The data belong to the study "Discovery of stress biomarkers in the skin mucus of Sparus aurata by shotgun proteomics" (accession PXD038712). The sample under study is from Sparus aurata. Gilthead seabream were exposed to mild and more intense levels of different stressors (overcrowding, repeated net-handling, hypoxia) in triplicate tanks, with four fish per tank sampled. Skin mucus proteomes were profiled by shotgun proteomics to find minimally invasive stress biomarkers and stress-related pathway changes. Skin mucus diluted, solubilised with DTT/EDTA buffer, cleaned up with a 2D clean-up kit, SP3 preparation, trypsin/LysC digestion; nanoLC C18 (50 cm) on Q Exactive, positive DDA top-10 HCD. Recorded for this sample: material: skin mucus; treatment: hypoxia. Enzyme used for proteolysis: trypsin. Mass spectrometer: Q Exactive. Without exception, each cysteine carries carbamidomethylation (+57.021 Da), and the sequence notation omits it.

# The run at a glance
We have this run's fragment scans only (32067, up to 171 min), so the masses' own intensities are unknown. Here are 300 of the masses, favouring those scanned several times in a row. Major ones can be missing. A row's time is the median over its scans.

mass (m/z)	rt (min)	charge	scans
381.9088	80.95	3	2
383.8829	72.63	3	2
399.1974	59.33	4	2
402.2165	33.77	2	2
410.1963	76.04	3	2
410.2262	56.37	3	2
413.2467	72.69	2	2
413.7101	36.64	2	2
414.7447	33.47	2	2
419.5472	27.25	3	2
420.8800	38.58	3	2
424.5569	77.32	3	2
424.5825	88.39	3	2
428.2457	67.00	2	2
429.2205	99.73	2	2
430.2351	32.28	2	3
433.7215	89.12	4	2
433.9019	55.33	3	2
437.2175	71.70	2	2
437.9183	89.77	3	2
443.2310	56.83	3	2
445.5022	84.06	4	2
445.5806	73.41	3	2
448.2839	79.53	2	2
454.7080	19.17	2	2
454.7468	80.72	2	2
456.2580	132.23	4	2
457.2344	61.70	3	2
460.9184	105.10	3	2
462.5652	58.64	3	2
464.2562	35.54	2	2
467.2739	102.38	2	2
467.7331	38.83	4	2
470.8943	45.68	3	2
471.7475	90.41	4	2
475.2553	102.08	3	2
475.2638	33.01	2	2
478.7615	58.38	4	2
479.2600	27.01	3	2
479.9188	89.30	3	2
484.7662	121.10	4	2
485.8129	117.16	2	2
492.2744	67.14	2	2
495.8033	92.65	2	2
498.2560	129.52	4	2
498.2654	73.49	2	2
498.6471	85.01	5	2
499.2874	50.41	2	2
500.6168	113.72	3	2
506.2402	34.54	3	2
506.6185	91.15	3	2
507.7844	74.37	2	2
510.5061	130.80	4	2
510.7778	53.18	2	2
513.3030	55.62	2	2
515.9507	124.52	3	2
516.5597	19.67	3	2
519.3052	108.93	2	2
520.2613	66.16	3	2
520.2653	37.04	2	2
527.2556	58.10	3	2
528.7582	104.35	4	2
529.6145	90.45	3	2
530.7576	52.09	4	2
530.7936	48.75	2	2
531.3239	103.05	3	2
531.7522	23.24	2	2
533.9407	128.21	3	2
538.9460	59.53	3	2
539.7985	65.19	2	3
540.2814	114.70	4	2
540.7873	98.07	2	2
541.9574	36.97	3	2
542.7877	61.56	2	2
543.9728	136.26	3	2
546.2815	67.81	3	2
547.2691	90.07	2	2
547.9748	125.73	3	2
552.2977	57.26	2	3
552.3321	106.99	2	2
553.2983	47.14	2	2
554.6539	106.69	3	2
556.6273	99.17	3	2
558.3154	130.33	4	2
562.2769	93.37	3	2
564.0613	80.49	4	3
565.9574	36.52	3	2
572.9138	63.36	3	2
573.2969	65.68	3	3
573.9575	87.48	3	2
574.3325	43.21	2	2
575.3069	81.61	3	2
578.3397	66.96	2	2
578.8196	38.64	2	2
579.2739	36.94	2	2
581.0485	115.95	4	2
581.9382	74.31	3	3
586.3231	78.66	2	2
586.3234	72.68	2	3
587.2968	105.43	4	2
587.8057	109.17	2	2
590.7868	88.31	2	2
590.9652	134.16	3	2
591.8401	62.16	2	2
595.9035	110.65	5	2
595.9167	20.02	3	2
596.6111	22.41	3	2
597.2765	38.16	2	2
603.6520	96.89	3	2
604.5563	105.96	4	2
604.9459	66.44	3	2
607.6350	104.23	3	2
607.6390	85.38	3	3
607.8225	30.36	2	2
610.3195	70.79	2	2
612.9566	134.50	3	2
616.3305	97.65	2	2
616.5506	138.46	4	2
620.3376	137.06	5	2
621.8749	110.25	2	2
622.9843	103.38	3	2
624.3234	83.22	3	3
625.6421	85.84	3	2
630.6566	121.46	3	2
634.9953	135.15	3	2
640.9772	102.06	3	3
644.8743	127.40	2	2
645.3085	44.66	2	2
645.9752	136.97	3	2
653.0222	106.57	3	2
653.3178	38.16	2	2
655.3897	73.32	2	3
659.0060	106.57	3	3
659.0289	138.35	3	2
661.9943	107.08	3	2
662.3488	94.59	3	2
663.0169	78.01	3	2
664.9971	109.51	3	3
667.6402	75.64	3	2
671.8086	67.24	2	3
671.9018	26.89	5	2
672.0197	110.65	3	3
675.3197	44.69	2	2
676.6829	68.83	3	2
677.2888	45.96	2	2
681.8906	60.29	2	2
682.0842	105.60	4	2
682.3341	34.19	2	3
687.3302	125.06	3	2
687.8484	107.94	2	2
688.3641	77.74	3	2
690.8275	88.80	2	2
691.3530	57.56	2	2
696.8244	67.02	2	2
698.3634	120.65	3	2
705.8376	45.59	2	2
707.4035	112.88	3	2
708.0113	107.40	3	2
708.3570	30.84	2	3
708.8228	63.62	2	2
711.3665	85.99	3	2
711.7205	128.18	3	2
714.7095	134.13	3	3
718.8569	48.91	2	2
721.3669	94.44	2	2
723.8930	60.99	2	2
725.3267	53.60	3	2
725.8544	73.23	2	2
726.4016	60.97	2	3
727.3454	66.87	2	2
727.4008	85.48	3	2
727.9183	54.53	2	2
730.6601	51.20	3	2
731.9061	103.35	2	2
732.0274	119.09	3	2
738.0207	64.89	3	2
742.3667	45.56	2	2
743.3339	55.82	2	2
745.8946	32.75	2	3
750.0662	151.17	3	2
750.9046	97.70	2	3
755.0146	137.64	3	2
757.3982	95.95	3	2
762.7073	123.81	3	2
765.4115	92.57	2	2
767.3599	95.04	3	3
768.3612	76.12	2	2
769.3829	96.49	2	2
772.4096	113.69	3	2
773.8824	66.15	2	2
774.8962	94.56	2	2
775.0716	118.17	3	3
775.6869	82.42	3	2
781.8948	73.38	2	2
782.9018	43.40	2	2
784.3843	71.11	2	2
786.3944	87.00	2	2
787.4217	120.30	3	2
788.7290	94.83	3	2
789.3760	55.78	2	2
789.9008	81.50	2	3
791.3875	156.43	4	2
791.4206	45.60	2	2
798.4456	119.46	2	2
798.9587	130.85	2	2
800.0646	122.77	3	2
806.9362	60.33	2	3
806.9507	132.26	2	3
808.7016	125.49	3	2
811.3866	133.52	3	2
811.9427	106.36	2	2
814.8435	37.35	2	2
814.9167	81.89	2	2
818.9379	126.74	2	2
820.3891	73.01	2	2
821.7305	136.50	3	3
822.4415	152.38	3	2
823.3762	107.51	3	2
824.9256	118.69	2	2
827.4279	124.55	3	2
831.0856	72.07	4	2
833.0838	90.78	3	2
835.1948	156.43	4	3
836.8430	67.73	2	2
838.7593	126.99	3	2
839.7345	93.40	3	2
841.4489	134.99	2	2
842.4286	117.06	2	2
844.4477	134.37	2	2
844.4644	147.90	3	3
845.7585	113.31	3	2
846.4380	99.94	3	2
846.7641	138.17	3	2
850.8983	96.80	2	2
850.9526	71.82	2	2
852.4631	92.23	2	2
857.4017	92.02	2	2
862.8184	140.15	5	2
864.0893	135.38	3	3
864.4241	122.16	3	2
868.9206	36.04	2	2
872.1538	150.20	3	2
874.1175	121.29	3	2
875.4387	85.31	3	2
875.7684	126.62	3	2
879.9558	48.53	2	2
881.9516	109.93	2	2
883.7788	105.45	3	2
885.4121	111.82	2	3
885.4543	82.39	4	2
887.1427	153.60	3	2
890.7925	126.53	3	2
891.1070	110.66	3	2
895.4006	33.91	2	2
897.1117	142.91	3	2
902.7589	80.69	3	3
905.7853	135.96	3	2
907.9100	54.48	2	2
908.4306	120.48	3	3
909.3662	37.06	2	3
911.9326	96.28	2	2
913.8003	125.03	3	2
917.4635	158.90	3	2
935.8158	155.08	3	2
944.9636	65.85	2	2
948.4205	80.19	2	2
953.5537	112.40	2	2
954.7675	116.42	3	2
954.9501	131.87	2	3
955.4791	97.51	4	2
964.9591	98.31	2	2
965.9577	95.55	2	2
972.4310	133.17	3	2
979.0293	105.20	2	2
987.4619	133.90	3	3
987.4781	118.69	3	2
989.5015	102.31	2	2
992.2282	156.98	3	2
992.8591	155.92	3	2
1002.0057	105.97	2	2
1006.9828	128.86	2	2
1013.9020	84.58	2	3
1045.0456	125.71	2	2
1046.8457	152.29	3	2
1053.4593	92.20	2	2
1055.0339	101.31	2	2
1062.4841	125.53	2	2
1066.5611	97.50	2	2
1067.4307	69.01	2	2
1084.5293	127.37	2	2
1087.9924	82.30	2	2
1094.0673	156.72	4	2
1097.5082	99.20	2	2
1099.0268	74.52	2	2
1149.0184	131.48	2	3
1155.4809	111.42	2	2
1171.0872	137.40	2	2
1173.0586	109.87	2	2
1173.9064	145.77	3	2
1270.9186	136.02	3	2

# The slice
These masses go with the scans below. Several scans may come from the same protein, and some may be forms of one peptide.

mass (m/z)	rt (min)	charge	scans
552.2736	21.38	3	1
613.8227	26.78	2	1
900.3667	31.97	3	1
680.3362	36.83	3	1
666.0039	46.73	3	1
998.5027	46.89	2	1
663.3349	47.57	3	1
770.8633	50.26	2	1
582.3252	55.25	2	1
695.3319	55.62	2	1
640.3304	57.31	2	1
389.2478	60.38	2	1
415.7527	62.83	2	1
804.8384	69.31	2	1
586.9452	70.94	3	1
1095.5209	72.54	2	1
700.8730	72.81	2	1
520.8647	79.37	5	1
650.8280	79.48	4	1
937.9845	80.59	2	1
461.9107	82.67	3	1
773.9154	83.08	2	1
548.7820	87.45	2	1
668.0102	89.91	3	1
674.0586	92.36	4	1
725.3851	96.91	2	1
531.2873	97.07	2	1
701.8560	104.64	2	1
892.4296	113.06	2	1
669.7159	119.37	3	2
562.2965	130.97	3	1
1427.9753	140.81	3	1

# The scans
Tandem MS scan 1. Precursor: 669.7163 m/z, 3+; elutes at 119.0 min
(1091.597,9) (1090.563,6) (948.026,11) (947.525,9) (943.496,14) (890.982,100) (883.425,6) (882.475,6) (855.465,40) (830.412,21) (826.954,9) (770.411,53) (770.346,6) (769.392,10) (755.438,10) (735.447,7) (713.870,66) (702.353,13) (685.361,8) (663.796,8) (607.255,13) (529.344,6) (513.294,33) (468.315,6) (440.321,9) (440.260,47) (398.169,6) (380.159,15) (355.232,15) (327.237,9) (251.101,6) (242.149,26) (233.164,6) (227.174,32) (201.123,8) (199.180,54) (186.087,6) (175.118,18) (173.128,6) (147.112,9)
Suggested sequence: LLAGLLGQTDNRPEIIQR
Match probability: 99%
Not ruled out: none found
Annotation: [(175.118, "y(1)"), (186.087, "int GQ"), (199.180, "a(2)"), (227.174, "b(2)"), (242.149, "int IQ"), (327.237, "a(4)"), (355.232, "b(4)"), (440.321, "a(5)"), (468.315, "b(5)"), (513.294, "y(8)^2"), (529.344, "y(4)"), (685.361, "y(11)^2"), (713.870, "y(12)^2"), (755.438, "y(6)"), (770.411, "y(13)^2"), (826.954, "y(14)^2"), (855.465, "y(15)^2"), (882.475, "y(16)-17^2"), (890.982, "y(16)^2"), (947.525, "y(17)^2"), (948.026, "y(17)^2 M+1")]

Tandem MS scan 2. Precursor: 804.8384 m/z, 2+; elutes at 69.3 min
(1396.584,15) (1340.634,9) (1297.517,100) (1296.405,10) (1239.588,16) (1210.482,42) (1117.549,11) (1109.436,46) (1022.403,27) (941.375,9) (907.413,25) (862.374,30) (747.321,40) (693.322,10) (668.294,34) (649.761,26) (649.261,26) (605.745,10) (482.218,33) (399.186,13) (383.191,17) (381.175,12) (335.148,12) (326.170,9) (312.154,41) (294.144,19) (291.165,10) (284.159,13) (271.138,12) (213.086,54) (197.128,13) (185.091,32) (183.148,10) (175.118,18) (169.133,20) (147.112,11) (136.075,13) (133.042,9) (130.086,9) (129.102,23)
Suggested sequence: DPVSTSCGHWFCR
Match probability: 99%
Not ruled out: none found
Annotation: [(133.042, "immonium C(cam)"), (169.133, "int PV-28"), (175.118, "y(1)"), (185.091, "a(2)"), (197.128, "int PV"), (213.086, "b(2)"), (284.159, "a(3)"), (294.144, "b(3)-18"), (312.154, "b(3)"), (335.148, "y(2)"), (381.175, "b(4)-18"), (399.186, "b(4)"), (482.218, "y(3)"), (605.745, "y(9)^2"), (649.261, "y(10)^2"), (649.761, "y(10)^2 M+1"), (668.294, "y(4)"), (747.321, "y(12)^2"), (862.374, "y(6)"), (941.375, "b(9)"), (1022.403, "y(7)"), (1109.436, "y(8)"), (1210.482, "y(9)"), (1297.517, "y(10)"), (1396.584, "y(11)")]

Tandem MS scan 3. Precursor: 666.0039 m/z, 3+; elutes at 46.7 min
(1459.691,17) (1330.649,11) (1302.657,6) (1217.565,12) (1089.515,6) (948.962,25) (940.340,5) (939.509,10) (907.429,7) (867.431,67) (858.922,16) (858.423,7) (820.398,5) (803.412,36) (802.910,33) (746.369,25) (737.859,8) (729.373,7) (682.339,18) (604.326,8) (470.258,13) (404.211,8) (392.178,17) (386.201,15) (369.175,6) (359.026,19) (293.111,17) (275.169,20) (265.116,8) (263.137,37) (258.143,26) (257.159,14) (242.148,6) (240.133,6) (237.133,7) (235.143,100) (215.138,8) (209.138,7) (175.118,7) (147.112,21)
Suggested sequence: VYELQSNRVSSESIEQK
Match probability: 99%
Not ruled out: none found
Annotation: [(147.112, "y(1)"), (235.143, "a(2)"), (242.148, "int LQ"), (257.159, "y(2)-18"), (258.143, "y(2)-17"), (263.137, "b(2)"), (265.116, "int YE-28"), (275.169, "y(2)"), (293.111, "int YE"), (386.201, "y(3)-18"), (392.178, "b(3)"), (404.211, "y(3)"), (604.326, "y(5)"), (682.339, "y(12)^2"), (737.859, "y(13)-17^2"), (746.369, "y(13)^2"), (802.910, "y(14)^2"), (803.412, "y(14)^2 M+1"), (820.398, "y(7)"), (858.423, "y(15)-18^2"), (858.922, "y(15)-17^2"), (867.431, "y(15)^2"), (907.429, "y(8)"), (948.962, "y(16)^2")]

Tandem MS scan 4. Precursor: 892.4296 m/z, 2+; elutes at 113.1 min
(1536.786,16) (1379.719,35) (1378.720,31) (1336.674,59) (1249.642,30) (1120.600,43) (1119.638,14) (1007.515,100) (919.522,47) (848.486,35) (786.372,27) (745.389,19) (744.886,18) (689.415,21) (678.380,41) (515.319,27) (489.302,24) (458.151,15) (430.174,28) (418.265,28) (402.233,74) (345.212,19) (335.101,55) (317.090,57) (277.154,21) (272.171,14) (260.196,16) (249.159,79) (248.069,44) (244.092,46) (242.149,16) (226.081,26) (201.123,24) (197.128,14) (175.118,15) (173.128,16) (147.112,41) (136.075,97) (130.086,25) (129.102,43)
Suggested sequence: SCSLSEISCASLASALK
Match probability: 99%
Not ruled out: none found
Annotation: [(129.102, "y(1)-18"), (130.086, "y(1)-17"), (147.112, "y(1)"), (173.128, "int SL-28"), (201.123, "int SL"), (248.069, "b(2)"), (260.196, "y(2)"), (317.090, "b(3)-18"), (335.101, "b(3)"), (418.265, "y(4)"), (430.174, "b(4)-18"), (489.302, "y(5)"), (689.415, "y(7)"), (1007.515, "y(10)"), (1120.600, "y(11)"), (1249.642, "y(12)"), (1336.674, "y(13)"), (1536.786, "y(15)")]

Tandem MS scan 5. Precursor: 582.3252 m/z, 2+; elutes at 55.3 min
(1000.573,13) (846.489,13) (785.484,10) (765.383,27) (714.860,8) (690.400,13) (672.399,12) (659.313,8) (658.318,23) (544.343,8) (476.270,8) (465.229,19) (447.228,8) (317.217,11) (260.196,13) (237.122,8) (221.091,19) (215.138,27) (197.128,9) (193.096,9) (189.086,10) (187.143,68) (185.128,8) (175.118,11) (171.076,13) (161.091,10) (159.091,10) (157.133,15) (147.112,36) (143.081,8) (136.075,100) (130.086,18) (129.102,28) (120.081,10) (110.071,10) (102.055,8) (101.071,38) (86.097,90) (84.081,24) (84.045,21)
Suggested sequence: YGGTLQNIAVK
Match probability: 99%
Not ruled out: none found
Annotation: [(84.045, "immonium Q-17"), (84.081, "immonium K-17"), (86.097, "immonium L/I"), (101.071, "immonium Q"), (129.102, "y(1)-18"), (130.086, "y(1)-17"), (136.075, "immonium Y"), (147.112, "y(1)"), (157.133, "int IA-28"), (185.128, "int IA"), (187.143, "int TL-28"), (193.096, "a(2)"), (197.128, "int TL-18"), (215.138, "int TL"), (221.091, "b(2)"), (317.217, "y(3)"), (544.343, "y(5)"), (672.399, "y(6)"), (785.484, "y(7)"), (1000.573, "y(10)")]

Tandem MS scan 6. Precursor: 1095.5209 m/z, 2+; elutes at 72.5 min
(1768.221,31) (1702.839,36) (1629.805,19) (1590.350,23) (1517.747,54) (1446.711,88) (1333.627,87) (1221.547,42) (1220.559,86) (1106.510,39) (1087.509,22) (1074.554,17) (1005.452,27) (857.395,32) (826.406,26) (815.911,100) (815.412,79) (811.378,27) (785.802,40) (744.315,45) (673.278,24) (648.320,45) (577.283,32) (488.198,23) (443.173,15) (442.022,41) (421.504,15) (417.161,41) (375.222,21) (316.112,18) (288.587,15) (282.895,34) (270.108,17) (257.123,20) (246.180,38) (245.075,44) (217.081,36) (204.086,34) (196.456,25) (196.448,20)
Suggested sequence: ATDEAGQALLNTGHYASDEVK
Match probability: 99%
Not ruled out: none found
Annotation: [(217.081, "int TD"), (245.075, "int DE"), (246.180, "y(2)"), (257.123, "int AGQ"), (270.108, "b(3)-18"), (316.112, "int DEA"), (375.222, "y(3)"), (417.161, "b(4)"), (488.198, "b(5)"), (577.283, "y(5)"), (648.320, "y(6)"), (673.278, "b(7)"), (744.315, "b(8)"), (811.378, "y(7)"), (857.395, "b(9)"), (1005.452, "y(9)"), (1106.510, "y(10)"), (1220.559, "y(11)"), (1333.627, "y(12)"), (1446.711, "y(13)"), (1517.747, "y(14)"), (1702.839, "y(16)")]

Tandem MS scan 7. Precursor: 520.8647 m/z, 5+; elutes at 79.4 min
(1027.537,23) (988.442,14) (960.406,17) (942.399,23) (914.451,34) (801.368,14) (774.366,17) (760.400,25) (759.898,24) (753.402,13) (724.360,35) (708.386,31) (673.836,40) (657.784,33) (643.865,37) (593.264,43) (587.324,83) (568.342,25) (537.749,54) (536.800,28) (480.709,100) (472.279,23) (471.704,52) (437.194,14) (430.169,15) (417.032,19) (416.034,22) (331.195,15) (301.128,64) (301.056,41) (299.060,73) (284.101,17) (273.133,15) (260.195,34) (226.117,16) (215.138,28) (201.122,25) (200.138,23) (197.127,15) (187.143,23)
Suggested sequence: YHEGRETSPQELTEADREVLLK
Match probability: 99%
Not ruled out: none found
Annotation: [(187.143, "y(3)^2"), (197.127, "int LT-18"), (215.138, "int LT"), (226.117, "int PQ"), (260.195, "y(2)"), (273.133, "a(2)"), (301.128, "b(2)"), (430.169, "b(3)"), (437.194, "b(7)^2"), (471.704, "b(8)-18^2"), (472.279, "y(8)^2"), (480.709, "b(8)^2"), (536.800, "y(9)^2"), (587.324, "y(10)^2"), (593.264, "b(10)^2"), (643.865, "y(11)^2"), (657.784, "b(11)^2"), (708.386, "y(12)^2"), (942.399, "b(8)-18"), (960.406, "b(8)")]

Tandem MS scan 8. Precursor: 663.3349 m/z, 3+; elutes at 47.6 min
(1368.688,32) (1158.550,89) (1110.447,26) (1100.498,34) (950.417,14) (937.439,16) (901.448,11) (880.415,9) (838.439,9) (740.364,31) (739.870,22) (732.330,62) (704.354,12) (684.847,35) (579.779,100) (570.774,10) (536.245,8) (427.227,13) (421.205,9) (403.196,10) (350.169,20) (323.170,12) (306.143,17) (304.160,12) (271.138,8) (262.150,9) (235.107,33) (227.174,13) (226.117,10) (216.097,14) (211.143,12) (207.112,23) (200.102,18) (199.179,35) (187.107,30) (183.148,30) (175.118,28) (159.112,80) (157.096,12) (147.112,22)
Suggested sequence: SVYAAQPIPSNKPAMEER
Match probability: 90%
Not ruled out: none found
Annotation: [(159.112, "a(2)"), (175.118, "y(1)"), (183.148, "int PI-28"), (187.107, "b(2)"), (200.102, "int AQ"), (207.112, "int YA-28"), (211.143, "int PI"), (226.117, "int QP"), (235.107, "int YA"), (271.138, "int AAQ"), (304.160, "y(2)"), (306.143, "int YAA"), (350.169, "b(3)"), (403.196, "b(4)-18"), (421.205, "b(4)"), (427.227, "int PSNK"), (570.774, "y(10)-18^2"), (579.779, "y(10)^2"), (684.847, "y(12)^2"), (732.330, "y(6)"), (739.870, "y(13)-18^2"), (740.364, "y(13)-17^2"), (901.448, "y(16)^2"), (1158.550, "y(10)"), (1368.688, "y(12)")]

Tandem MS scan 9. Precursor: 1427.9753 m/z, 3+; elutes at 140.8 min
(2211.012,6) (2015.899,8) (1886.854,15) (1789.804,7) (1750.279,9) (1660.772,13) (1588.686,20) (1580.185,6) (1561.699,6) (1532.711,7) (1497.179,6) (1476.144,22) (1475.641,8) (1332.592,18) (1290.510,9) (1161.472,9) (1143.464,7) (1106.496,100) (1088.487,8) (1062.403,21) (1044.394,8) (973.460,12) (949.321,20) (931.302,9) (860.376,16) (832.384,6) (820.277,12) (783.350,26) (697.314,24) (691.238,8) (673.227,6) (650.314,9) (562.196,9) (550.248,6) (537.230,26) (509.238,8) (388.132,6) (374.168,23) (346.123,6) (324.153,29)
Suggested sequence: DTSEEEEELVEPVSAHGPKIEEEEQEPEPPEPFEYID
Match probability: 90%
Not ruled out: none found
Annotation: [(324.153, "int PEP"), (346.123, "int SEE"), (374.168, "int EPF"), (388.132, "int EEE"), (537.230, "int PFEY"), (550.248, "int PEPPE"), (562.196, "b(5)"), (650.314, "int PFEYI"), (673.227, "b(6)-18"), (691.238, "b(6)"), (697.314, "int PPEPFE"), (783.350, "y(6)"), (820.277, "b(7)"), (931.302, "b(8)-18"), (949.321, "b(8)"), (1044.394, "b(9)-18"), (1062.403, "b(9)"), (1088.487, "y(9)-18"), (1106.496, "y(9)"), (1143.464, "b(10)-18"), (1161.472, "b(10)"), (1290.510, "b(11)"), (1332.592, "y(11)"), (1475.641, "b(26)^2"), (1476.144, "b(26)^2 M+1"), (1580.185, "b(28)-17^2"), (1588.686, "b(28)^2")]

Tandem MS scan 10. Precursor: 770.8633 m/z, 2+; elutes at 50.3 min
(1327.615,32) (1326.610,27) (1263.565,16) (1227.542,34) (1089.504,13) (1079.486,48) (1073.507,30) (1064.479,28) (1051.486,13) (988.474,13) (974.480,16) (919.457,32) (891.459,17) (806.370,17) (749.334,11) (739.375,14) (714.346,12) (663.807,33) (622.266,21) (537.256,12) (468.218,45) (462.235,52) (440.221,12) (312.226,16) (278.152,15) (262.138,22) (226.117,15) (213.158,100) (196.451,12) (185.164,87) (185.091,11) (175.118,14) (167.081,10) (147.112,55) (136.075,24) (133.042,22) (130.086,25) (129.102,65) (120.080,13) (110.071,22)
Suggested sequence: (pyro)-QRAEPPGSICPSMK
Match probability: 90%
Not ruled out: none found
Annotation: [(129.102, "y(1)-18"), (130.086, "y(1)-17"), (133.042, "immonium C(cam)"), (147.112, "y(1)"), (278.152, "y(2)"), (440.221, "a(4)"), (462.235, "y(4)"), (468.218, "b(4)"), (537.256, "y(10)^2"), (622.266, "y(5)"), (806.370, "b(8)"), (891.459, "a(9)"), (919.457, "b(9)"), (1051.486, "a(10)"), (1073.507, "y(10)"), (1079.486, "b(10)"), (1263.565, "b(12)")]
Likely co-fragmented peptide: IVVYSLDRSDEDK (2+, m/z 769.89): b(2) 213.158, y(2) 262.138, b(3) 312.226, y(6) 749.334, y(9) 1064.479, y(10) 1227.542, y(11) 1326.610

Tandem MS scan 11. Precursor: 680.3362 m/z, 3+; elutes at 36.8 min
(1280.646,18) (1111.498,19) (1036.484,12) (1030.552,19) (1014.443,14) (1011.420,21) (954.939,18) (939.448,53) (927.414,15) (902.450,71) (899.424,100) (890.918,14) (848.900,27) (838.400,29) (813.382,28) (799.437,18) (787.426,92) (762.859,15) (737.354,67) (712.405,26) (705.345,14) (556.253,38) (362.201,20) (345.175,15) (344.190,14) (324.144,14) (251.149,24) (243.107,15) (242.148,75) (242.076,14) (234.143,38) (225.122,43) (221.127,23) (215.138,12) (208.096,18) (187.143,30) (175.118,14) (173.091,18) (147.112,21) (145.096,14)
Suggested sequence: LQTATDESYKDPTNIQSK
Match probability: 99%
Not ruled out: none found
Annotation: [(147.112, "y(1)"), (173.091, "y(3)-17^2"), (225.122, "b(2)-17"), (234.143, "y(2)"), (242.148, "b(2)"), (344.190, "y(3)-18"), (345.175, "y(3)-17"), (362.201, "y(3)"), (705.345, "y(12)^2"), (762.859, "y(13)^2"), (787.426, "y(7)"), (813.382, "y(14)^2"), (848.900, "y(15)^2"), (890.918, "y(16)-17^2"), (899.424, "y(16)^2"), (902.450, "y(8)"), (954.939, "y(17)-17^2"), (1030.552, "y(9)"), (1280.646, "y(11)")]

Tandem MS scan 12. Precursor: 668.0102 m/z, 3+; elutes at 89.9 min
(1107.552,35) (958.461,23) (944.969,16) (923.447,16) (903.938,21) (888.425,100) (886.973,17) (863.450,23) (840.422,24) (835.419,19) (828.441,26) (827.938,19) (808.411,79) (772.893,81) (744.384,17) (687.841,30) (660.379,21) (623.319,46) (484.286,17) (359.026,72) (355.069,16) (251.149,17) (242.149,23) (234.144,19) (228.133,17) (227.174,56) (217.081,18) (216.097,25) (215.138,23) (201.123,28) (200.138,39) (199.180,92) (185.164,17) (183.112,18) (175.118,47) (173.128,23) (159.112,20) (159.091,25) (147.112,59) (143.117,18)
Suggested sequence: LLCAGLESPNCRLETLR
Match probability: 99%
Not ruled out: none found
Annotation: [(175.118, "y(1)"), (199.180, "a(2)"), (215.138, "int TL"), (217.081, "int ES"), (227.174, "b(2)"), (242.149, "int AGL"), (623.319, "y(10)^2"), (687.841, "y(11)^2"), (744.384, "y(12)^2"), (772.893, "y(13)^2"), (808.411, "y(14)^2"), (888.425, "y(15)^2"), (944.969, "y(16)^2")]

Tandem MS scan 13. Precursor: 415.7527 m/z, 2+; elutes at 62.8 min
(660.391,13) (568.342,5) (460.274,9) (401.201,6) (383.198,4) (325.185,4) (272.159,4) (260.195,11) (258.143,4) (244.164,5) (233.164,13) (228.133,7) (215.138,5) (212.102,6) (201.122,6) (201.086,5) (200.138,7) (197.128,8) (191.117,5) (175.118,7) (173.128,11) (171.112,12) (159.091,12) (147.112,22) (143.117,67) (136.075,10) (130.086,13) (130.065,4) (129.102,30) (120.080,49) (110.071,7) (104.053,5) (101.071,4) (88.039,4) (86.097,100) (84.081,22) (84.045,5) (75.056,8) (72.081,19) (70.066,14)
Suggested sequence: GISIAELK
Match probability: 95%
Not ruled out: none found
Annotation: [(84.045, "immonium E-18"), (84.081, "immonium K-17"), (86.097, "immonium L/I"), (129.102, "y(1)-18"), (130.086, "y(1)-17"), (143.117, "a(2)"), (147.112, "y(1)"), (171.112, "b(2)"), (173.128, "int IS-28"), (201.086, "int AE"), (201.122, "int IS"), (258.143, "b(3)"), (260.195, "y(2)"), (272.159, "int SIA"), (401.201, "int SIAE"), (460.274, "y(4)"), (660.391, "y(6)")]

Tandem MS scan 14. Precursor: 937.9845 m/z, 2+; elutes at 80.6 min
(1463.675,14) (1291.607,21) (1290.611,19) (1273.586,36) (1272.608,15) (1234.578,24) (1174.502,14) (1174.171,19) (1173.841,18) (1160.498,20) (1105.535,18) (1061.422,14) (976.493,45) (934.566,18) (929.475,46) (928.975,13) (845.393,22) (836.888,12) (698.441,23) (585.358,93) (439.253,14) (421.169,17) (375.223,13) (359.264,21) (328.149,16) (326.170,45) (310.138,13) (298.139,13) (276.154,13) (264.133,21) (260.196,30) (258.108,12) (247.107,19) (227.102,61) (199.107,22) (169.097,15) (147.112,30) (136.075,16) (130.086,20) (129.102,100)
Suggested sequence: QYEQQTYHVIPEVIK
Match probability: 99%
Not ruled out: none found
Annotation: [(129.102, "y(1)-18"), (130.086, "y(1)-17"), (136.075, "immonium Y"), (147.112, "y(1)"), (199.107, "int PE-28"), (227.102, "int PE"), (258.108, "int EQ"), (260.196, "y(2)"), (264.133, "a(2)"), (326.170, "int PEV"), (359.264, "y(3)"), (421.169, "b(3)"), (439.253, "int VIPE"), (585.358, "y(5)"), (698.441, "y(6)"), (928.975, "prec-18^2"), (929.475, "prec-17^2"), (934.566, "y(8)"), (1061.422, "b(8)-17"), (1160.498, "b(9)-17"), (1273.586, "b(10)-17"), (1290.611, "b(10)"), (1291.607, "b(10) M+1")]
Likely co-fragmented peptide: DAPETQEEPEEFVVEK (2+, m/z 938.43): y(2) 276.154, y(3) 375.223, y(8) 976.493, y(9) 1105.535, y(10) 1234.578, y(12) 1463.675

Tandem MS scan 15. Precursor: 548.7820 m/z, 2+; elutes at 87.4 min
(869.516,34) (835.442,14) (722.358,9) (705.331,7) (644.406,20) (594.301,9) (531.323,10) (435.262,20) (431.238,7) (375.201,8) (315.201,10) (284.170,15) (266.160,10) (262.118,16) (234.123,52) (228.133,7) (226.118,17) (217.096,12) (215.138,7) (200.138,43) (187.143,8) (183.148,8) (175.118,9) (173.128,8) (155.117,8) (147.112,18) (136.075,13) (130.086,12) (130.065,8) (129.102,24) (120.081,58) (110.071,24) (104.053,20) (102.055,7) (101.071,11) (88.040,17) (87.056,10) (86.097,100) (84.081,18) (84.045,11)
Suggested sequence: NFLQYFHK
Match probability: 99%
Not ruled out: none found
Annotation: [(84.045, "immonium Q-17"), (84.081, "immonium K-17"), (86.097, "immonium L/I"), (87.056, "a(1)"), (101.071, "immonium Q"), (110.071, "immonium H"), (120.081, "immonium F"), (129.102, "y(1)-18"), (130.086, "y(1)-17"), (136.075, "immonium Y"), (147.112, "y(1)"), (234.123, "a(2)"), (262.118, "b(2)"), (266.160, "y(2)-18"), (284.170, "y(2)"), (375.201, "b(3)"), (431.238, "y(3)"), (594.301, "y(4)"), (705.331, "y(5)-17"), (722.358, "y(5)"), (835.442, "y(6)")]

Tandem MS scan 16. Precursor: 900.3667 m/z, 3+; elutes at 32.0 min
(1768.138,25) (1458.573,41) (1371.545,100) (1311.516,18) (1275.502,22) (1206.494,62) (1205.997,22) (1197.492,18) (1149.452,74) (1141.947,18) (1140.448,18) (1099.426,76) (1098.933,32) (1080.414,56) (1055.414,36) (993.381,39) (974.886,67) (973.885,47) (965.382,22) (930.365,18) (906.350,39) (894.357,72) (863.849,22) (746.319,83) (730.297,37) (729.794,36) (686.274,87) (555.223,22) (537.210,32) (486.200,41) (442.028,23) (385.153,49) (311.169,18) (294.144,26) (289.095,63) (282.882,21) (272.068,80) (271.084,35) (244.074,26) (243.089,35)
Suggested sequence: QCITSYSDQSASPGHSSCPQCGER
Match probability: 99%
Not ruled out: none found
Annotation: [(271.084, "b(2)-18"), (272.068, "b(2)-17"), (289.095, "b(2)"), (385.153, "b(3)-17"), (486.200, "b(4)-17"), (686.274, "y(12)^2"), (729.794, "y(13)^2"), (730.297, "y(13)^2 M+1"), (746.319, "y(6)"), (863.849, "y(16)-18^2"), (894.357, "prec-18^3"), (906.350, "y(7)"), (930.365, "y(17)^2"), (973.885, "y(18)^2"), (993.381, "y(8)"), (1055.414, "y(19)^2"), (1080.414, "y(9)"), (1098.933, "y(20)^2"), (1099.426, "y(20)^2 M+1"), (1140.448, "y(21)-18^2"), (1149.452, "y(21)^2"), (1197.492, "y(22)-17^2"), (1205.997, "y(22)^2"), (1311.516, "b(12)-17"), (1371.545, "y(12)"), (1458.573, "y(13)")]

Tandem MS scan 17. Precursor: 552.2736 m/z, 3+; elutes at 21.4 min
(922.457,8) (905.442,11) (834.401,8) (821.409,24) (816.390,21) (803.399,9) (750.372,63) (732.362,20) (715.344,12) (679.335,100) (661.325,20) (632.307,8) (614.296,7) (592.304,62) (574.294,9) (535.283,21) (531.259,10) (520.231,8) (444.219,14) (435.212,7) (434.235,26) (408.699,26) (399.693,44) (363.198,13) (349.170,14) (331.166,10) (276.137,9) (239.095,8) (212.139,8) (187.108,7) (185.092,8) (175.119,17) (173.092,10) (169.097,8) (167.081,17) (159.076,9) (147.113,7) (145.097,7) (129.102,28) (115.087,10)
Suggested sequence: KM(ox)PASTTTAASGTATSR
Match probability: 99%
Not ruled out: none found
Annotation: [(145.097, "int TA-28"), (159.076, "int AS"), (169.097, "int PA"), (173.092, "int TA"), (175.119, "y(1)"), (212.139, "b(2)-64"), (276.137, "b(2)"), (331.166, "y(7)-18^2"), (363.198, "y(3)"), (408.699, "b(8)-18^2"), (434.235, "y(4)"), (531.259, "b(5)"), (535.283, "y(5)"), (574.294, "y(6)-18"), (592.304, "y(6)"), (614.296, "b(6)-18"), (632.307, "b(6)"), (661.325, "y(7)-18"), (679.335, "y(7)"), (715.344, "b(7)-18"), (732.362, "y(8)-18"), (750.372, "y(8)"), (803.399, "y(9)-18"), (816.390, "b(8)-18"), (821.409, "y(9)"), (834.401, "b(8)"), (905.442, "b(9)"), (922.457, "y(10)")]

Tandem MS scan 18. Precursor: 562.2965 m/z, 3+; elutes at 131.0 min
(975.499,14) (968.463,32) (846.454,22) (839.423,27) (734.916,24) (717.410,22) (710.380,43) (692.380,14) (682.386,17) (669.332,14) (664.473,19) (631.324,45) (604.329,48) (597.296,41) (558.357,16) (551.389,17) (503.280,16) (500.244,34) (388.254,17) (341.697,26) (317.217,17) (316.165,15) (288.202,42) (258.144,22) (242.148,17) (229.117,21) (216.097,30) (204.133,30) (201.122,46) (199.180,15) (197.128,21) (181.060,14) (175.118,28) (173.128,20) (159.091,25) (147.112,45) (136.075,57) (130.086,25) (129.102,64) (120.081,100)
Suggested sequence: DLRDPLEELTDLQK
Match probability: 99%
Not ruled out: none found
Annotation: [(129.102, "y(1)-18"), (130.086, "y(1)-17"), (147.112, "y(1)"), (201.122, "a(2)"), (229.117, "b(2)"), (242.148, "int LQ"), (258.144, "y(2)-17"), (388.254, "y(3)"), (500.244, "b(4)"), (503.280, "y(4)"), (597.296, "b(5)"), (604.329, "y(5)"), (682.386, "a(6)"), (710.380, "b(6)"), (717.410, "y(6)"), (839.423, "b(7)"), (846.454, "y(7)"), (968.463, "b(8)"), (975.499, "y(8)")]

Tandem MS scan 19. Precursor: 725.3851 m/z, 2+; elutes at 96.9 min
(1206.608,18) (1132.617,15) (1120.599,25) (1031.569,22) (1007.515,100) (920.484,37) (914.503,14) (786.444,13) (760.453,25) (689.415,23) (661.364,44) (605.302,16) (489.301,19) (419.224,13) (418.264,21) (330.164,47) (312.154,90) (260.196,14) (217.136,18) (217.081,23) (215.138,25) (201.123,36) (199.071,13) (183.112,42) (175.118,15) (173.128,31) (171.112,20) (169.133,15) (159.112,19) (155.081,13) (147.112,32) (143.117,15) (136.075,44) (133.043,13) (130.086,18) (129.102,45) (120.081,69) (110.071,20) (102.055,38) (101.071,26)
Relative to scan 4, the neutral mass is about 334.09 Da lighter. Shared peaks include that scan's y(1), y(2), y(4), y(5), y(7), y(10) and y(11).
Suggested sequence: LSEISCASLASALK
Match probability: 90%
Not ruled out: LSELSCASLASALK (5%)
These differ only by I and L, which have the same mass.
Annotation (top candidate): [(102.055, "immonium E"), (129.102, "y(1)-18"), (130.086, "y(1)-17"), (133.043, "immonium C(cam)"), (147.112, "y(1)"), (173.128, "a(2)"), (183.112, "b(2)-18"), (199.071, "int SE-18"), (201.123, "b(2)"), (217.081, "int SE"), (260.196, "y(2)"), (312.154, "b(3)-18"), (330.164, "b(3)"), (418.264, "y(4)"), (489.301, "y(5)"), (689.415, "y(7)"), (760.453, "y(8)"), (920.484, "y(9)"), (1007.515, "y(10)"), (1120.599, "y(11)")]

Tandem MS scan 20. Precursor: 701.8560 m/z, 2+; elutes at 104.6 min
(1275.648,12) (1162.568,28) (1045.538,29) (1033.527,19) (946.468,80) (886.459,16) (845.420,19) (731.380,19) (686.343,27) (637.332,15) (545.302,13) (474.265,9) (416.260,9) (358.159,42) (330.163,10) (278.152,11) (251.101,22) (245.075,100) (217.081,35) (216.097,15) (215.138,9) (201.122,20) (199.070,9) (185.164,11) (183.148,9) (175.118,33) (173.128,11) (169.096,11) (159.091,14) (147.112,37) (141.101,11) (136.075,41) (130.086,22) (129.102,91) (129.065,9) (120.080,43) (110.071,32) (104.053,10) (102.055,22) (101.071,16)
Suggested sequence: DELVTNWEQIR
Match probability: 90%
Not ruled out: none found
Annotation: [(101.071, "immonium Q"), (102.055, "immonium E"), (159.091, "immonium W"), (173.128, "int VT-28"), (175.118, "y(1)"), (201.122, "int VT"), (216.097, "int TN"), (217.081, "a(2)"), (245.075, "b(2)"), (330.163, "a(3)"), (358.159, "b(3)"), (416.260, "y(3)"), (545.302, "y(4)"), (731.380, "y(5)"), (845.420, "y(6)"), (946.468, "y(7)"), (1045.538, "y(8)")]
Likely co-fragmented peptide: KIEFSLPDLEGR (2+, m/z 702.38): y(4) 474.265, y(6) 686.343, y(8) 886.459, y(9) 1033.527, y(10) 1162.568, y(11) 1275.648

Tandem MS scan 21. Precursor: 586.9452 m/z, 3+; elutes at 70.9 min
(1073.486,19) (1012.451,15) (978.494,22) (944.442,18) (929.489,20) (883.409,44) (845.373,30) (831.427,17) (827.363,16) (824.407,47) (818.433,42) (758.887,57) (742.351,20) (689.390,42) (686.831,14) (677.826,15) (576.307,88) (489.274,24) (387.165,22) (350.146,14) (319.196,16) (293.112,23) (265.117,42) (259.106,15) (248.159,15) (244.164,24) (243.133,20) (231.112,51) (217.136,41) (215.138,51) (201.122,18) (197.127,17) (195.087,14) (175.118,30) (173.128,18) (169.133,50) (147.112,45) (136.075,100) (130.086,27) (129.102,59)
Suggested sequence: (pyro)-QFQEAGHFDADNIRK
Match probability: 90%
Not ruled out: none found
Annotation: [(129.102, "y(1)-18"), (130.086, "y(1)-17"), (147.112, "y(1)"), (231.112, "a(2)"), (259.106, "b(2)"), (387.165, "b(3)"), (677.826, "y(12)-18^2"), (686.831, "y(12)^2"), (742.351, "y(13)-17^2"), (831.427, "y(7)"), (978.494, "y(8)")]

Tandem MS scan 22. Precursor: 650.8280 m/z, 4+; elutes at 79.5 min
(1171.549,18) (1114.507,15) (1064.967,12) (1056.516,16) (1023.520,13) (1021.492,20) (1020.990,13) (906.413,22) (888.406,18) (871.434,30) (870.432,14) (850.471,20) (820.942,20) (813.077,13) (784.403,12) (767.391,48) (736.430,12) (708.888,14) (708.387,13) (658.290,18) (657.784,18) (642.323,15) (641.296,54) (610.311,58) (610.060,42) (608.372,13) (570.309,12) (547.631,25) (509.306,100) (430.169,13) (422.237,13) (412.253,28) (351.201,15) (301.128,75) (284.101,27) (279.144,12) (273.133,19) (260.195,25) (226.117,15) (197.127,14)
Same neutral mass as scan 7, at another charge and at about the same time. The peaks in common include that scan's b(2), b(3), b(11)^2, y(2) and y(12)^2.
Suggested sequence: YHEGRETSPQELTEADREVLLK
Match probability: 90%
Not ruled out: none found
Annotation: [(260.195, "y(2)"), (273.133, "a(2)"), (301.128, "b(2)"), (430.169, "b(3)"), (547.631, "y(14)^3"), (610.060, "y(21)^4"), (610.311, "y(21)^4 M+1"), (657.784, "b(11)^2"), (658.290, "b(11)^2 M+1"), (708.387, "y(12)^2"), (708.888, "y(12)^2 M+1"), (767.391, "y(20)^3"), (813.077, "y(21)^3"), (820.942, "y(14)^2"), (1064.967, "b(18)^2"), (1114.507, "b(19)^2")]
Likely co-fragmented peptide: DDGKLEFTPVNGAVPPPAK (3+, m/z 651.35): y(4) 412.253, y(5) 509.306, y(6) 608.372, y(8) 736.430, y(9) 850.471, b(8) 906.413

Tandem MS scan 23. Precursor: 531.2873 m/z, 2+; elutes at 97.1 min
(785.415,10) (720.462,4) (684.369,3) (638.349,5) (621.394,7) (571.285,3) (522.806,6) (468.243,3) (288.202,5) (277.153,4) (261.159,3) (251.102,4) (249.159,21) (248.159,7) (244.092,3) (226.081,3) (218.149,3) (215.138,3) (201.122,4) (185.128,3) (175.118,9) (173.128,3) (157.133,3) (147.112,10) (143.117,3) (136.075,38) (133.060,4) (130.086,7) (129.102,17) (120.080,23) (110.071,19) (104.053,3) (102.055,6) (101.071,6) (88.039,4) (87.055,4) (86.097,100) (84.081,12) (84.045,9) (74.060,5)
Suggested sequence: LYFGLSYAK
Match probability: 99%
Not ruled out: none found
Annotation: [(84.081, "immonium K-17"), (86.097, "immonium L/I"), (120.080, "immonium F"), (129.102, "y(1)-18"), (130.086, "y(1)-17"), (136.075, "immonium Y"), (147.112, "y(1)"), (201.122, "y(2)-17"), (218.149, "y(2)"), (249.159, "a(2)"), (251.102, "int SY"), (277.153, "b(2)"), (468.243, "y(4)"), (638.349, "y(6)"), (785.415, "y(7)")]

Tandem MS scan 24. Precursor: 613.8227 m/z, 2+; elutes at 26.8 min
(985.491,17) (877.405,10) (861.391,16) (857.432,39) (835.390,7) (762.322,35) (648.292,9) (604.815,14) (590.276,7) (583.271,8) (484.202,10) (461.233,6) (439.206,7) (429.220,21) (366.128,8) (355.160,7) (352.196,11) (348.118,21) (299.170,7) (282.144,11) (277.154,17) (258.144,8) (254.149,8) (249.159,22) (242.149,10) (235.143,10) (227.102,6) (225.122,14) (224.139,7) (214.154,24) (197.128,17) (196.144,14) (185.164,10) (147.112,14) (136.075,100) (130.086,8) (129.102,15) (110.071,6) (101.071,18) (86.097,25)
Suggested sequence: QLGAPEQEVQK
Match probability: 90%
Not ruled out: none found
Annotation: [(86.097, "immonium L/I"), (101.071, "a(1)"), (129.102, "y(1)-18"), (130.086, "y(1)-17"), (147.112, "y(1)"), (214.154, "a(2)"), (224.139, "b(2)-18"), (225.122, "b(2)-17"), (227.102, "int PE"), (242.149, "b(2)"), (258.144, "y(2)-17"), (282.144, "b(3)-17"), (299.170, "b(3)"), (352.196, "b(4)-18"), (355.160, "int PEQ"), (429.220, "y(7)^2"), (484.202, "int PEQE"), (583.271, "int PEQEV"), (604.815, "prec-18^2"), (835.390, "b(8)-18"), (857.432, "y(7)"), (985.491, "y(9)")]

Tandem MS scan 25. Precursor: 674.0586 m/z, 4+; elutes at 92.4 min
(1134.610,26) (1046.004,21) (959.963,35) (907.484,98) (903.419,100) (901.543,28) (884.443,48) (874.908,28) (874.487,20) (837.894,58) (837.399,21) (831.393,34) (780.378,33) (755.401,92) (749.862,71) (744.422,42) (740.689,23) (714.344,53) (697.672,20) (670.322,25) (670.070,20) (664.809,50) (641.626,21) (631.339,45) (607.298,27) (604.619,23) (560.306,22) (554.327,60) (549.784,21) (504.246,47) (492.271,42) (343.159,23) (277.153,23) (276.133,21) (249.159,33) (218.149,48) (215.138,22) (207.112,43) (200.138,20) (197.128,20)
Suggested sequence: MDDNDALLGSYAVDDDSRIHVTDR
Match probability: 90%
Not ruled out: none found
Annotation: [(492.271, "y(8)^2"), (549.784, "y(9)^2"), (607.298, "y(10)^2"), (664.809, "y(11)^2"), (714.344, "y(12)^2"), (749.862, "y(13)^2"), (831.393, "y(14)^2"), (874.908, "y(15)^2"), (903.419, "y(16)^2"), (959.963, "y(17)^2")]

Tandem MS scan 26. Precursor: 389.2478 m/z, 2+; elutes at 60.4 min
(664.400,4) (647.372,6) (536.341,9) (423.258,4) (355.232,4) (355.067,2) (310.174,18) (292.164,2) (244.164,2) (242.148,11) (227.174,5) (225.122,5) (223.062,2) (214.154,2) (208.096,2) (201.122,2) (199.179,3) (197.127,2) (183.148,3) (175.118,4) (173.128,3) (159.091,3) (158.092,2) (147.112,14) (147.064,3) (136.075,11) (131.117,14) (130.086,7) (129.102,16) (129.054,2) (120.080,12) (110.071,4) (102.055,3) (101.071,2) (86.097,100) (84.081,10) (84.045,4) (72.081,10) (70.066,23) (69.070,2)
Suggested sequence: LAGYILK
Match probability: 50%
Not ruled out: AVLALYK (5%)
Different peptides fit this precursor.
Annotation (top candidate): [(84.081, "immonium K-17"), (86.097, "immonium L/I"), (129.102, "y(1)-18"), (130.086, "y(1)-17"), (136.075, "immonium Y"), (147.112, "y(1)"), (199.179, "int IL-28"), (214.154, "a(3)"), (227.174, "int IL"), (242.148, "b(3)"), (536.341, "y(4)"), (647.372, "y(6)-17"), (664.400, "y(6)")]

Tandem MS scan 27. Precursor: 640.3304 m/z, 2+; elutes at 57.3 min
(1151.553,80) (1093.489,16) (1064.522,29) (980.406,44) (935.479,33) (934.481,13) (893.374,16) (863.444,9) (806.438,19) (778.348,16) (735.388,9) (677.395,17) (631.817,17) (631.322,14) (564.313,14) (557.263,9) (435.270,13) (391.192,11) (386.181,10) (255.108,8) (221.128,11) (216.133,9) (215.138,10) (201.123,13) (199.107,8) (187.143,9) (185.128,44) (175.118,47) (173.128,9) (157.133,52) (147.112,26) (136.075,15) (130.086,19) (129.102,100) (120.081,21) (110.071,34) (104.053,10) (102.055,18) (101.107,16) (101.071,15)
Suggested sequence: KSEEEIEFLR
Match probability: 99%
Not ruled out: none found
Annotation: [(101.107, "a(1)"), (102.055, "immonium E"), (120.081, "immonium F"), (175.118, "y(1)"), (199.107, "b(2)-17"), (216.133, "b(2)"), (435.270, "y(3)"), (564.313, "y(4)"), (631.322, "prec-18^2"), (631.817, "prec-17^2"), (677.395, "y(5)"), (806.438, "y(6)"), (935.479, "y(7)"), (1064.522, "y(8)"), (1151.553, "y(9)")]
Likely co-fragmented peptide: ALLSDCNLSER (2+, m/z 639.31): b(2) 185.128, y(3) 391.192, y(6) 778.348, y(7) 893.374, y(8) 980.406, y(9) 1093.489

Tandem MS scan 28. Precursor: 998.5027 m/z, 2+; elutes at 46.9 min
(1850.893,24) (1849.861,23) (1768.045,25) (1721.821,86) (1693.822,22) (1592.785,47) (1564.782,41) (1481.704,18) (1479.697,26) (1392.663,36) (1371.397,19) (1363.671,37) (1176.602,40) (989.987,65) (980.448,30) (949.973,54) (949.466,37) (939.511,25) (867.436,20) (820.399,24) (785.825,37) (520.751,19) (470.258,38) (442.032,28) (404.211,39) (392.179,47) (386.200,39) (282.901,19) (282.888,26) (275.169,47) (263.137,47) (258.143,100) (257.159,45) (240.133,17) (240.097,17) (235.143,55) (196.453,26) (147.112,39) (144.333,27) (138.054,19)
The same neutral mass as scan 3, at another charge and at about the same time. Recurring here: scan 3's b(2), b(3), y(1), y(2), y(3), y(7) and y(15)^2.
Suggested sequence: VYELQSNRVSSESIEQK
Match probability: 99%
Not ruled out: none found
Annotation: [(147.112, "y(1)"), (235.143, "a(2)"), (257.159, "y(2)-18"), (258.143, "y(2)-17"), (263.137, "b(2)"), (275.169, "y(2)"), (386.200, "y(3)-18"), (392.179, "b(3)"), (404.211, "y(3)"), (820.399, "y(7)"), (867.436, "y(15)^2"), (989.987, "prec-17^2"), (1176.602, "b(10)"), (1363.671, "y(12)"), (1392.663, "b(12)"), (1479.697, "b(13)"), (1564.782, "a(14)"), (1592.785, "b(14)"), (1693.822, "a(15)"), (1721.821, "b(15)")]

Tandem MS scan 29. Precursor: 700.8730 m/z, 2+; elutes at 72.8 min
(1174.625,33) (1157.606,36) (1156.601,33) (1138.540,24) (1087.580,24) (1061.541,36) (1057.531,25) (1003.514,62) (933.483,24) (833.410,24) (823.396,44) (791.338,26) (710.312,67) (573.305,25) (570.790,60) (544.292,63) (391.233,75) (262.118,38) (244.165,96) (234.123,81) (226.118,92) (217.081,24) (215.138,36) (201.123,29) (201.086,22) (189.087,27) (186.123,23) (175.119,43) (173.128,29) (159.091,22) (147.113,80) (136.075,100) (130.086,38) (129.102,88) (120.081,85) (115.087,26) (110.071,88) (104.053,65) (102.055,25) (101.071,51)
Suggested sequence: FLHGLSLESNQR
Match probability: 45%
Not ruled out: FLHGISLESNQR (45%)
These differ only by I and L, which have the same mass.
Annotation (top candidate): [(101.071, "immonium Q"), (102.055, "immonium E"), (110.071, "immonium H"), (120.081, "immonium F"), (175.119, "y(1)"), (570.790, "y(10)^2"), (833.410, "y(7)"), (1003.514, "y(9)")]

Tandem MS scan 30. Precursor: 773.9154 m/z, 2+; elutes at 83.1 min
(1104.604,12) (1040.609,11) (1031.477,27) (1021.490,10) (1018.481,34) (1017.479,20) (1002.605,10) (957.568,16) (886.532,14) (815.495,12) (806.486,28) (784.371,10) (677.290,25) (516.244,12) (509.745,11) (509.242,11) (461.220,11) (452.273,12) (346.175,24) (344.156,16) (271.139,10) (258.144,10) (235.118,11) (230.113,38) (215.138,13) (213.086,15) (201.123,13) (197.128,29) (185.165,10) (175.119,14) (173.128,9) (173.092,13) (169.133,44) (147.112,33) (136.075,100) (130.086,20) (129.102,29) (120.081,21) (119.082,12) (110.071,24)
Suggested sequence: TQNVM(ox)AAASIANIVK
Match probability: 99%
Not ruled out: none found
Annotation: [(129.102, "y(1)-18"), (130.086, "y(1)-17"), (147.112, "y(1)"), (213.086, "b(2)-17"), (230.113, "b(2)"), (344.156, "b(3)"), (815.495, "y(8)"), (886.532, "y(9)"), (957.568, "y(10)"), (1040.609, "y(11)-64"), (1104.604, "y(11)")]

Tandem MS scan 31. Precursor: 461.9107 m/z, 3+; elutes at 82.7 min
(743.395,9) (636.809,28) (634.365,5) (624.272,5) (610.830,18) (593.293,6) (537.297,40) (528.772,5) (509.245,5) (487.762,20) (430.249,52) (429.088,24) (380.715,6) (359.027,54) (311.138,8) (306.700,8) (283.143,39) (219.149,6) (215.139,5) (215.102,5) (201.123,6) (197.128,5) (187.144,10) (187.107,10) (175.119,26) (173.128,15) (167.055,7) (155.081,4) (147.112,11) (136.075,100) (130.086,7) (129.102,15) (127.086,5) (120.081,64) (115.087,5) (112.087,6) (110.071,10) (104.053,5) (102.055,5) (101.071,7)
Suggested sequence: YFVDVGAMAVRR
Match probability: 99%
Not ruled out: none found
Annotation: [(104.053, "immonium M"), (112.087, "immonium R-17"), (120.081, "immonium F"), (136.075, "immonium Y"), (175.119, "y(1)"), (187.107, "int VD-28"), (215.102, "int VD"), (283.143, "a(2)"), (311.138, "b(2)"), (380.715, "y(7)^2"), (430.249, "y(8)^2"), (487.762, "y(9)^2"), (537.297, "y(10)^2"), (610.830, "y(11)^2"), (743.395, "y(7)-17")]

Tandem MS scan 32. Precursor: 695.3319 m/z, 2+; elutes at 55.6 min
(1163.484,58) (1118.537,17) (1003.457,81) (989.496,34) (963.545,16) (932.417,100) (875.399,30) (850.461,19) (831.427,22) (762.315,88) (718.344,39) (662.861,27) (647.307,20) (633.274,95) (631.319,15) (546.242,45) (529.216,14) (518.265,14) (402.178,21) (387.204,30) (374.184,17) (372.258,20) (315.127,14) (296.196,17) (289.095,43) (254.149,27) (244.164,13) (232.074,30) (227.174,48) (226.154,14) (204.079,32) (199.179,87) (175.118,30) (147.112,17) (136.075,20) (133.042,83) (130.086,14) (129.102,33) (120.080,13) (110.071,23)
Suggested sequence: LLCAGLESPNCR
Match probability: 99%
Not ruled out: none found
Annotation: [(133.042, "immonium C(cam)"), (175.118, "y(1)"), (199.179, "a(2)"), (204.079, "int CA-28"), (227.174, "b(2)"), (232.074, "int CA"), (289.095, "int CAG"), (387.204, "b(3)"), (402.178, "int LCAG"), (529.216, "y(4)-17"), (546.242, "y(4)"), (633.274, "y(5)"), (762.315, "y(6)"), (875.399, "y(7)"), (932.417, "y(8)"), (1003.457, "y(9)"), (1163.484, "y(10)")]
Likely co-fragmented peptide: ASLEGTLAETQNR (2+, m/z 695.35): y(4) 518.265, y(5) 647.307, y(6) 718.344, y(7) 831.427, y(9) 989.496, y(10) 1118.537

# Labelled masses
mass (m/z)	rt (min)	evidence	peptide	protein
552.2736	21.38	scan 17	KM(ox)PASTTTAASGTATSR	EIF3L
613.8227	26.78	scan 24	QLGAPEQEVQK	AP2A2
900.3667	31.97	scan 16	QCITSYSDQSASPGHSSCPQCGER	a variant or close relative of NACHT domain-containing protein (A0A671W4P2)
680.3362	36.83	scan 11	LQTATDESYKDPTNIQSK	a variant or close relative of SPTAN1
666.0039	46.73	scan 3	VYELQSNRVSSESIEQK	EIF3L
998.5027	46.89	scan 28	VYELQSNRVSSESIEQK	EIF3L
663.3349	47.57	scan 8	SVYAAQPIPSNKPAMEER	CDK6
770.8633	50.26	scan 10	(pyro)-QRAEPPGSICPSMK	NACHT domain-containing protein (A0A671W4P2)
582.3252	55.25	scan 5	YGGTLQNIAVK	AP2A2
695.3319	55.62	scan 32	LLCAGLESPNCR	NACHT domain-containing protein (A0A671W4P2)
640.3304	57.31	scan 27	KSEEEIEFLR	EIF3L
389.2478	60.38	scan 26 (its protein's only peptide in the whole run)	LAGYILK (uncertain)	NRCAM, if the peptide is right (rests on one peptide)
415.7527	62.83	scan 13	GISIAELK	TBCB
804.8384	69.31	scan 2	DPVSTSCGHWFCR	NACHT domain-containing protein (A0A671W4P2)
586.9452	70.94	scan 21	(pyro)-QFQEAGHFDADNIRK	SPTAN1
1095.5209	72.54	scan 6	ATDEAGQALLNTGHYASDEVK	SPTAN1
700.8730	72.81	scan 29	FLHGLSLESNQR (I or L uncertain)	a variant or close relative of NACHT domain-containing protein (A0A671W4P2)
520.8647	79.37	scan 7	YHEGRETSPQELTEADREVLLK	NACHT domain-containing protein (A0A671W4P2)
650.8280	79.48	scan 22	YHEGRETSPQELTEADREVLLK	NACHT domain-containing protein (A0A671W4P2)
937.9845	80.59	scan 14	QYEQQTYHVIPEVIK	EIF3L
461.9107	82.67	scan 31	YFVDVGAMAVRR	TCP1
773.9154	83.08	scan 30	TQNVM(ox)AAASIANIVK	TCP1
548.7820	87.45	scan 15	NFLQYFHK	EIF3L
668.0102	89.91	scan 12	LLCAGLESPNCRLETLR	NACHT domain-containing protein (A0A671W4P2)
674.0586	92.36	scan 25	MDDNDALLGSYAVDDDSRIHVTDR	TBCB
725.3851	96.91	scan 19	LSEISCASLASALK	a variant or close relative of NACHT domain-containing protein (A0A671W4P2)
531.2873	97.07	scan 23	LYFGLSYAK	PDPK1
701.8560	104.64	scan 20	DELVTNWEQIR	SPTAN1
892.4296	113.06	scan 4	SCSLSEISCASLASALK	a variant or close relative of NACHT domain-containing protein (A0A671W4P2)
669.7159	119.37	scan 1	LLAGLLGQTDNRPEIIQR	a variant or close relative of NACHT domain-containing protein (A0A671W4P2)
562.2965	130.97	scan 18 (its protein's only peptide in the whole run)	DLRDPLEELTDLQK	ICA1L (rests on one peptide)
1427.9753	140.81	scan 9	DTSEEEEELVEPVSAHGPKIEEEEQEPEPPEPFEYID	PSMD1

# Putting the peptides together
- Scans 1, 2, 4, 7, 10, 12, 16, 19, 22, 29 and 32: 10 peptides of NACHT domain-containing protein (A0A671W4P2) or of its close relatives.
- Scans 3, 14, 15, 17, 27 and 28: 5 peptides of Eukaryotic translation initiation factor 3 subunit L (EIF3L, A0A671XI04). These scans cover residues 35-57, 67-83, 203-212 and 520-536 of its 536 residues.
- Scans 5 and 24: 2 peptides of AP-2 complex subunit alpha (AP2A2, A0A671U2W7). These scans cover residues 825-835 and 860-870 of its 958 residues.
- Scans 6, 11, 20 and 21: 4 peptides of Spectrin alpha chain, non-erythrocytic 1 (SPTAN1, A0A671Y1M2) or of its close relatives.
- Scans 13 and 25: 2 peptides of Tubulin folding cofactor B (TBCB, A0A671VWR8). These scans cover residues 29-36 and 65-88 of its 242 residues.
- Scans 30 and 31: 2 peptides of T-complex protein 1 subunit alpha (TCP1, A0A671UZ95). These scans cover residues 22-36 and 302-313 of its 558 residues.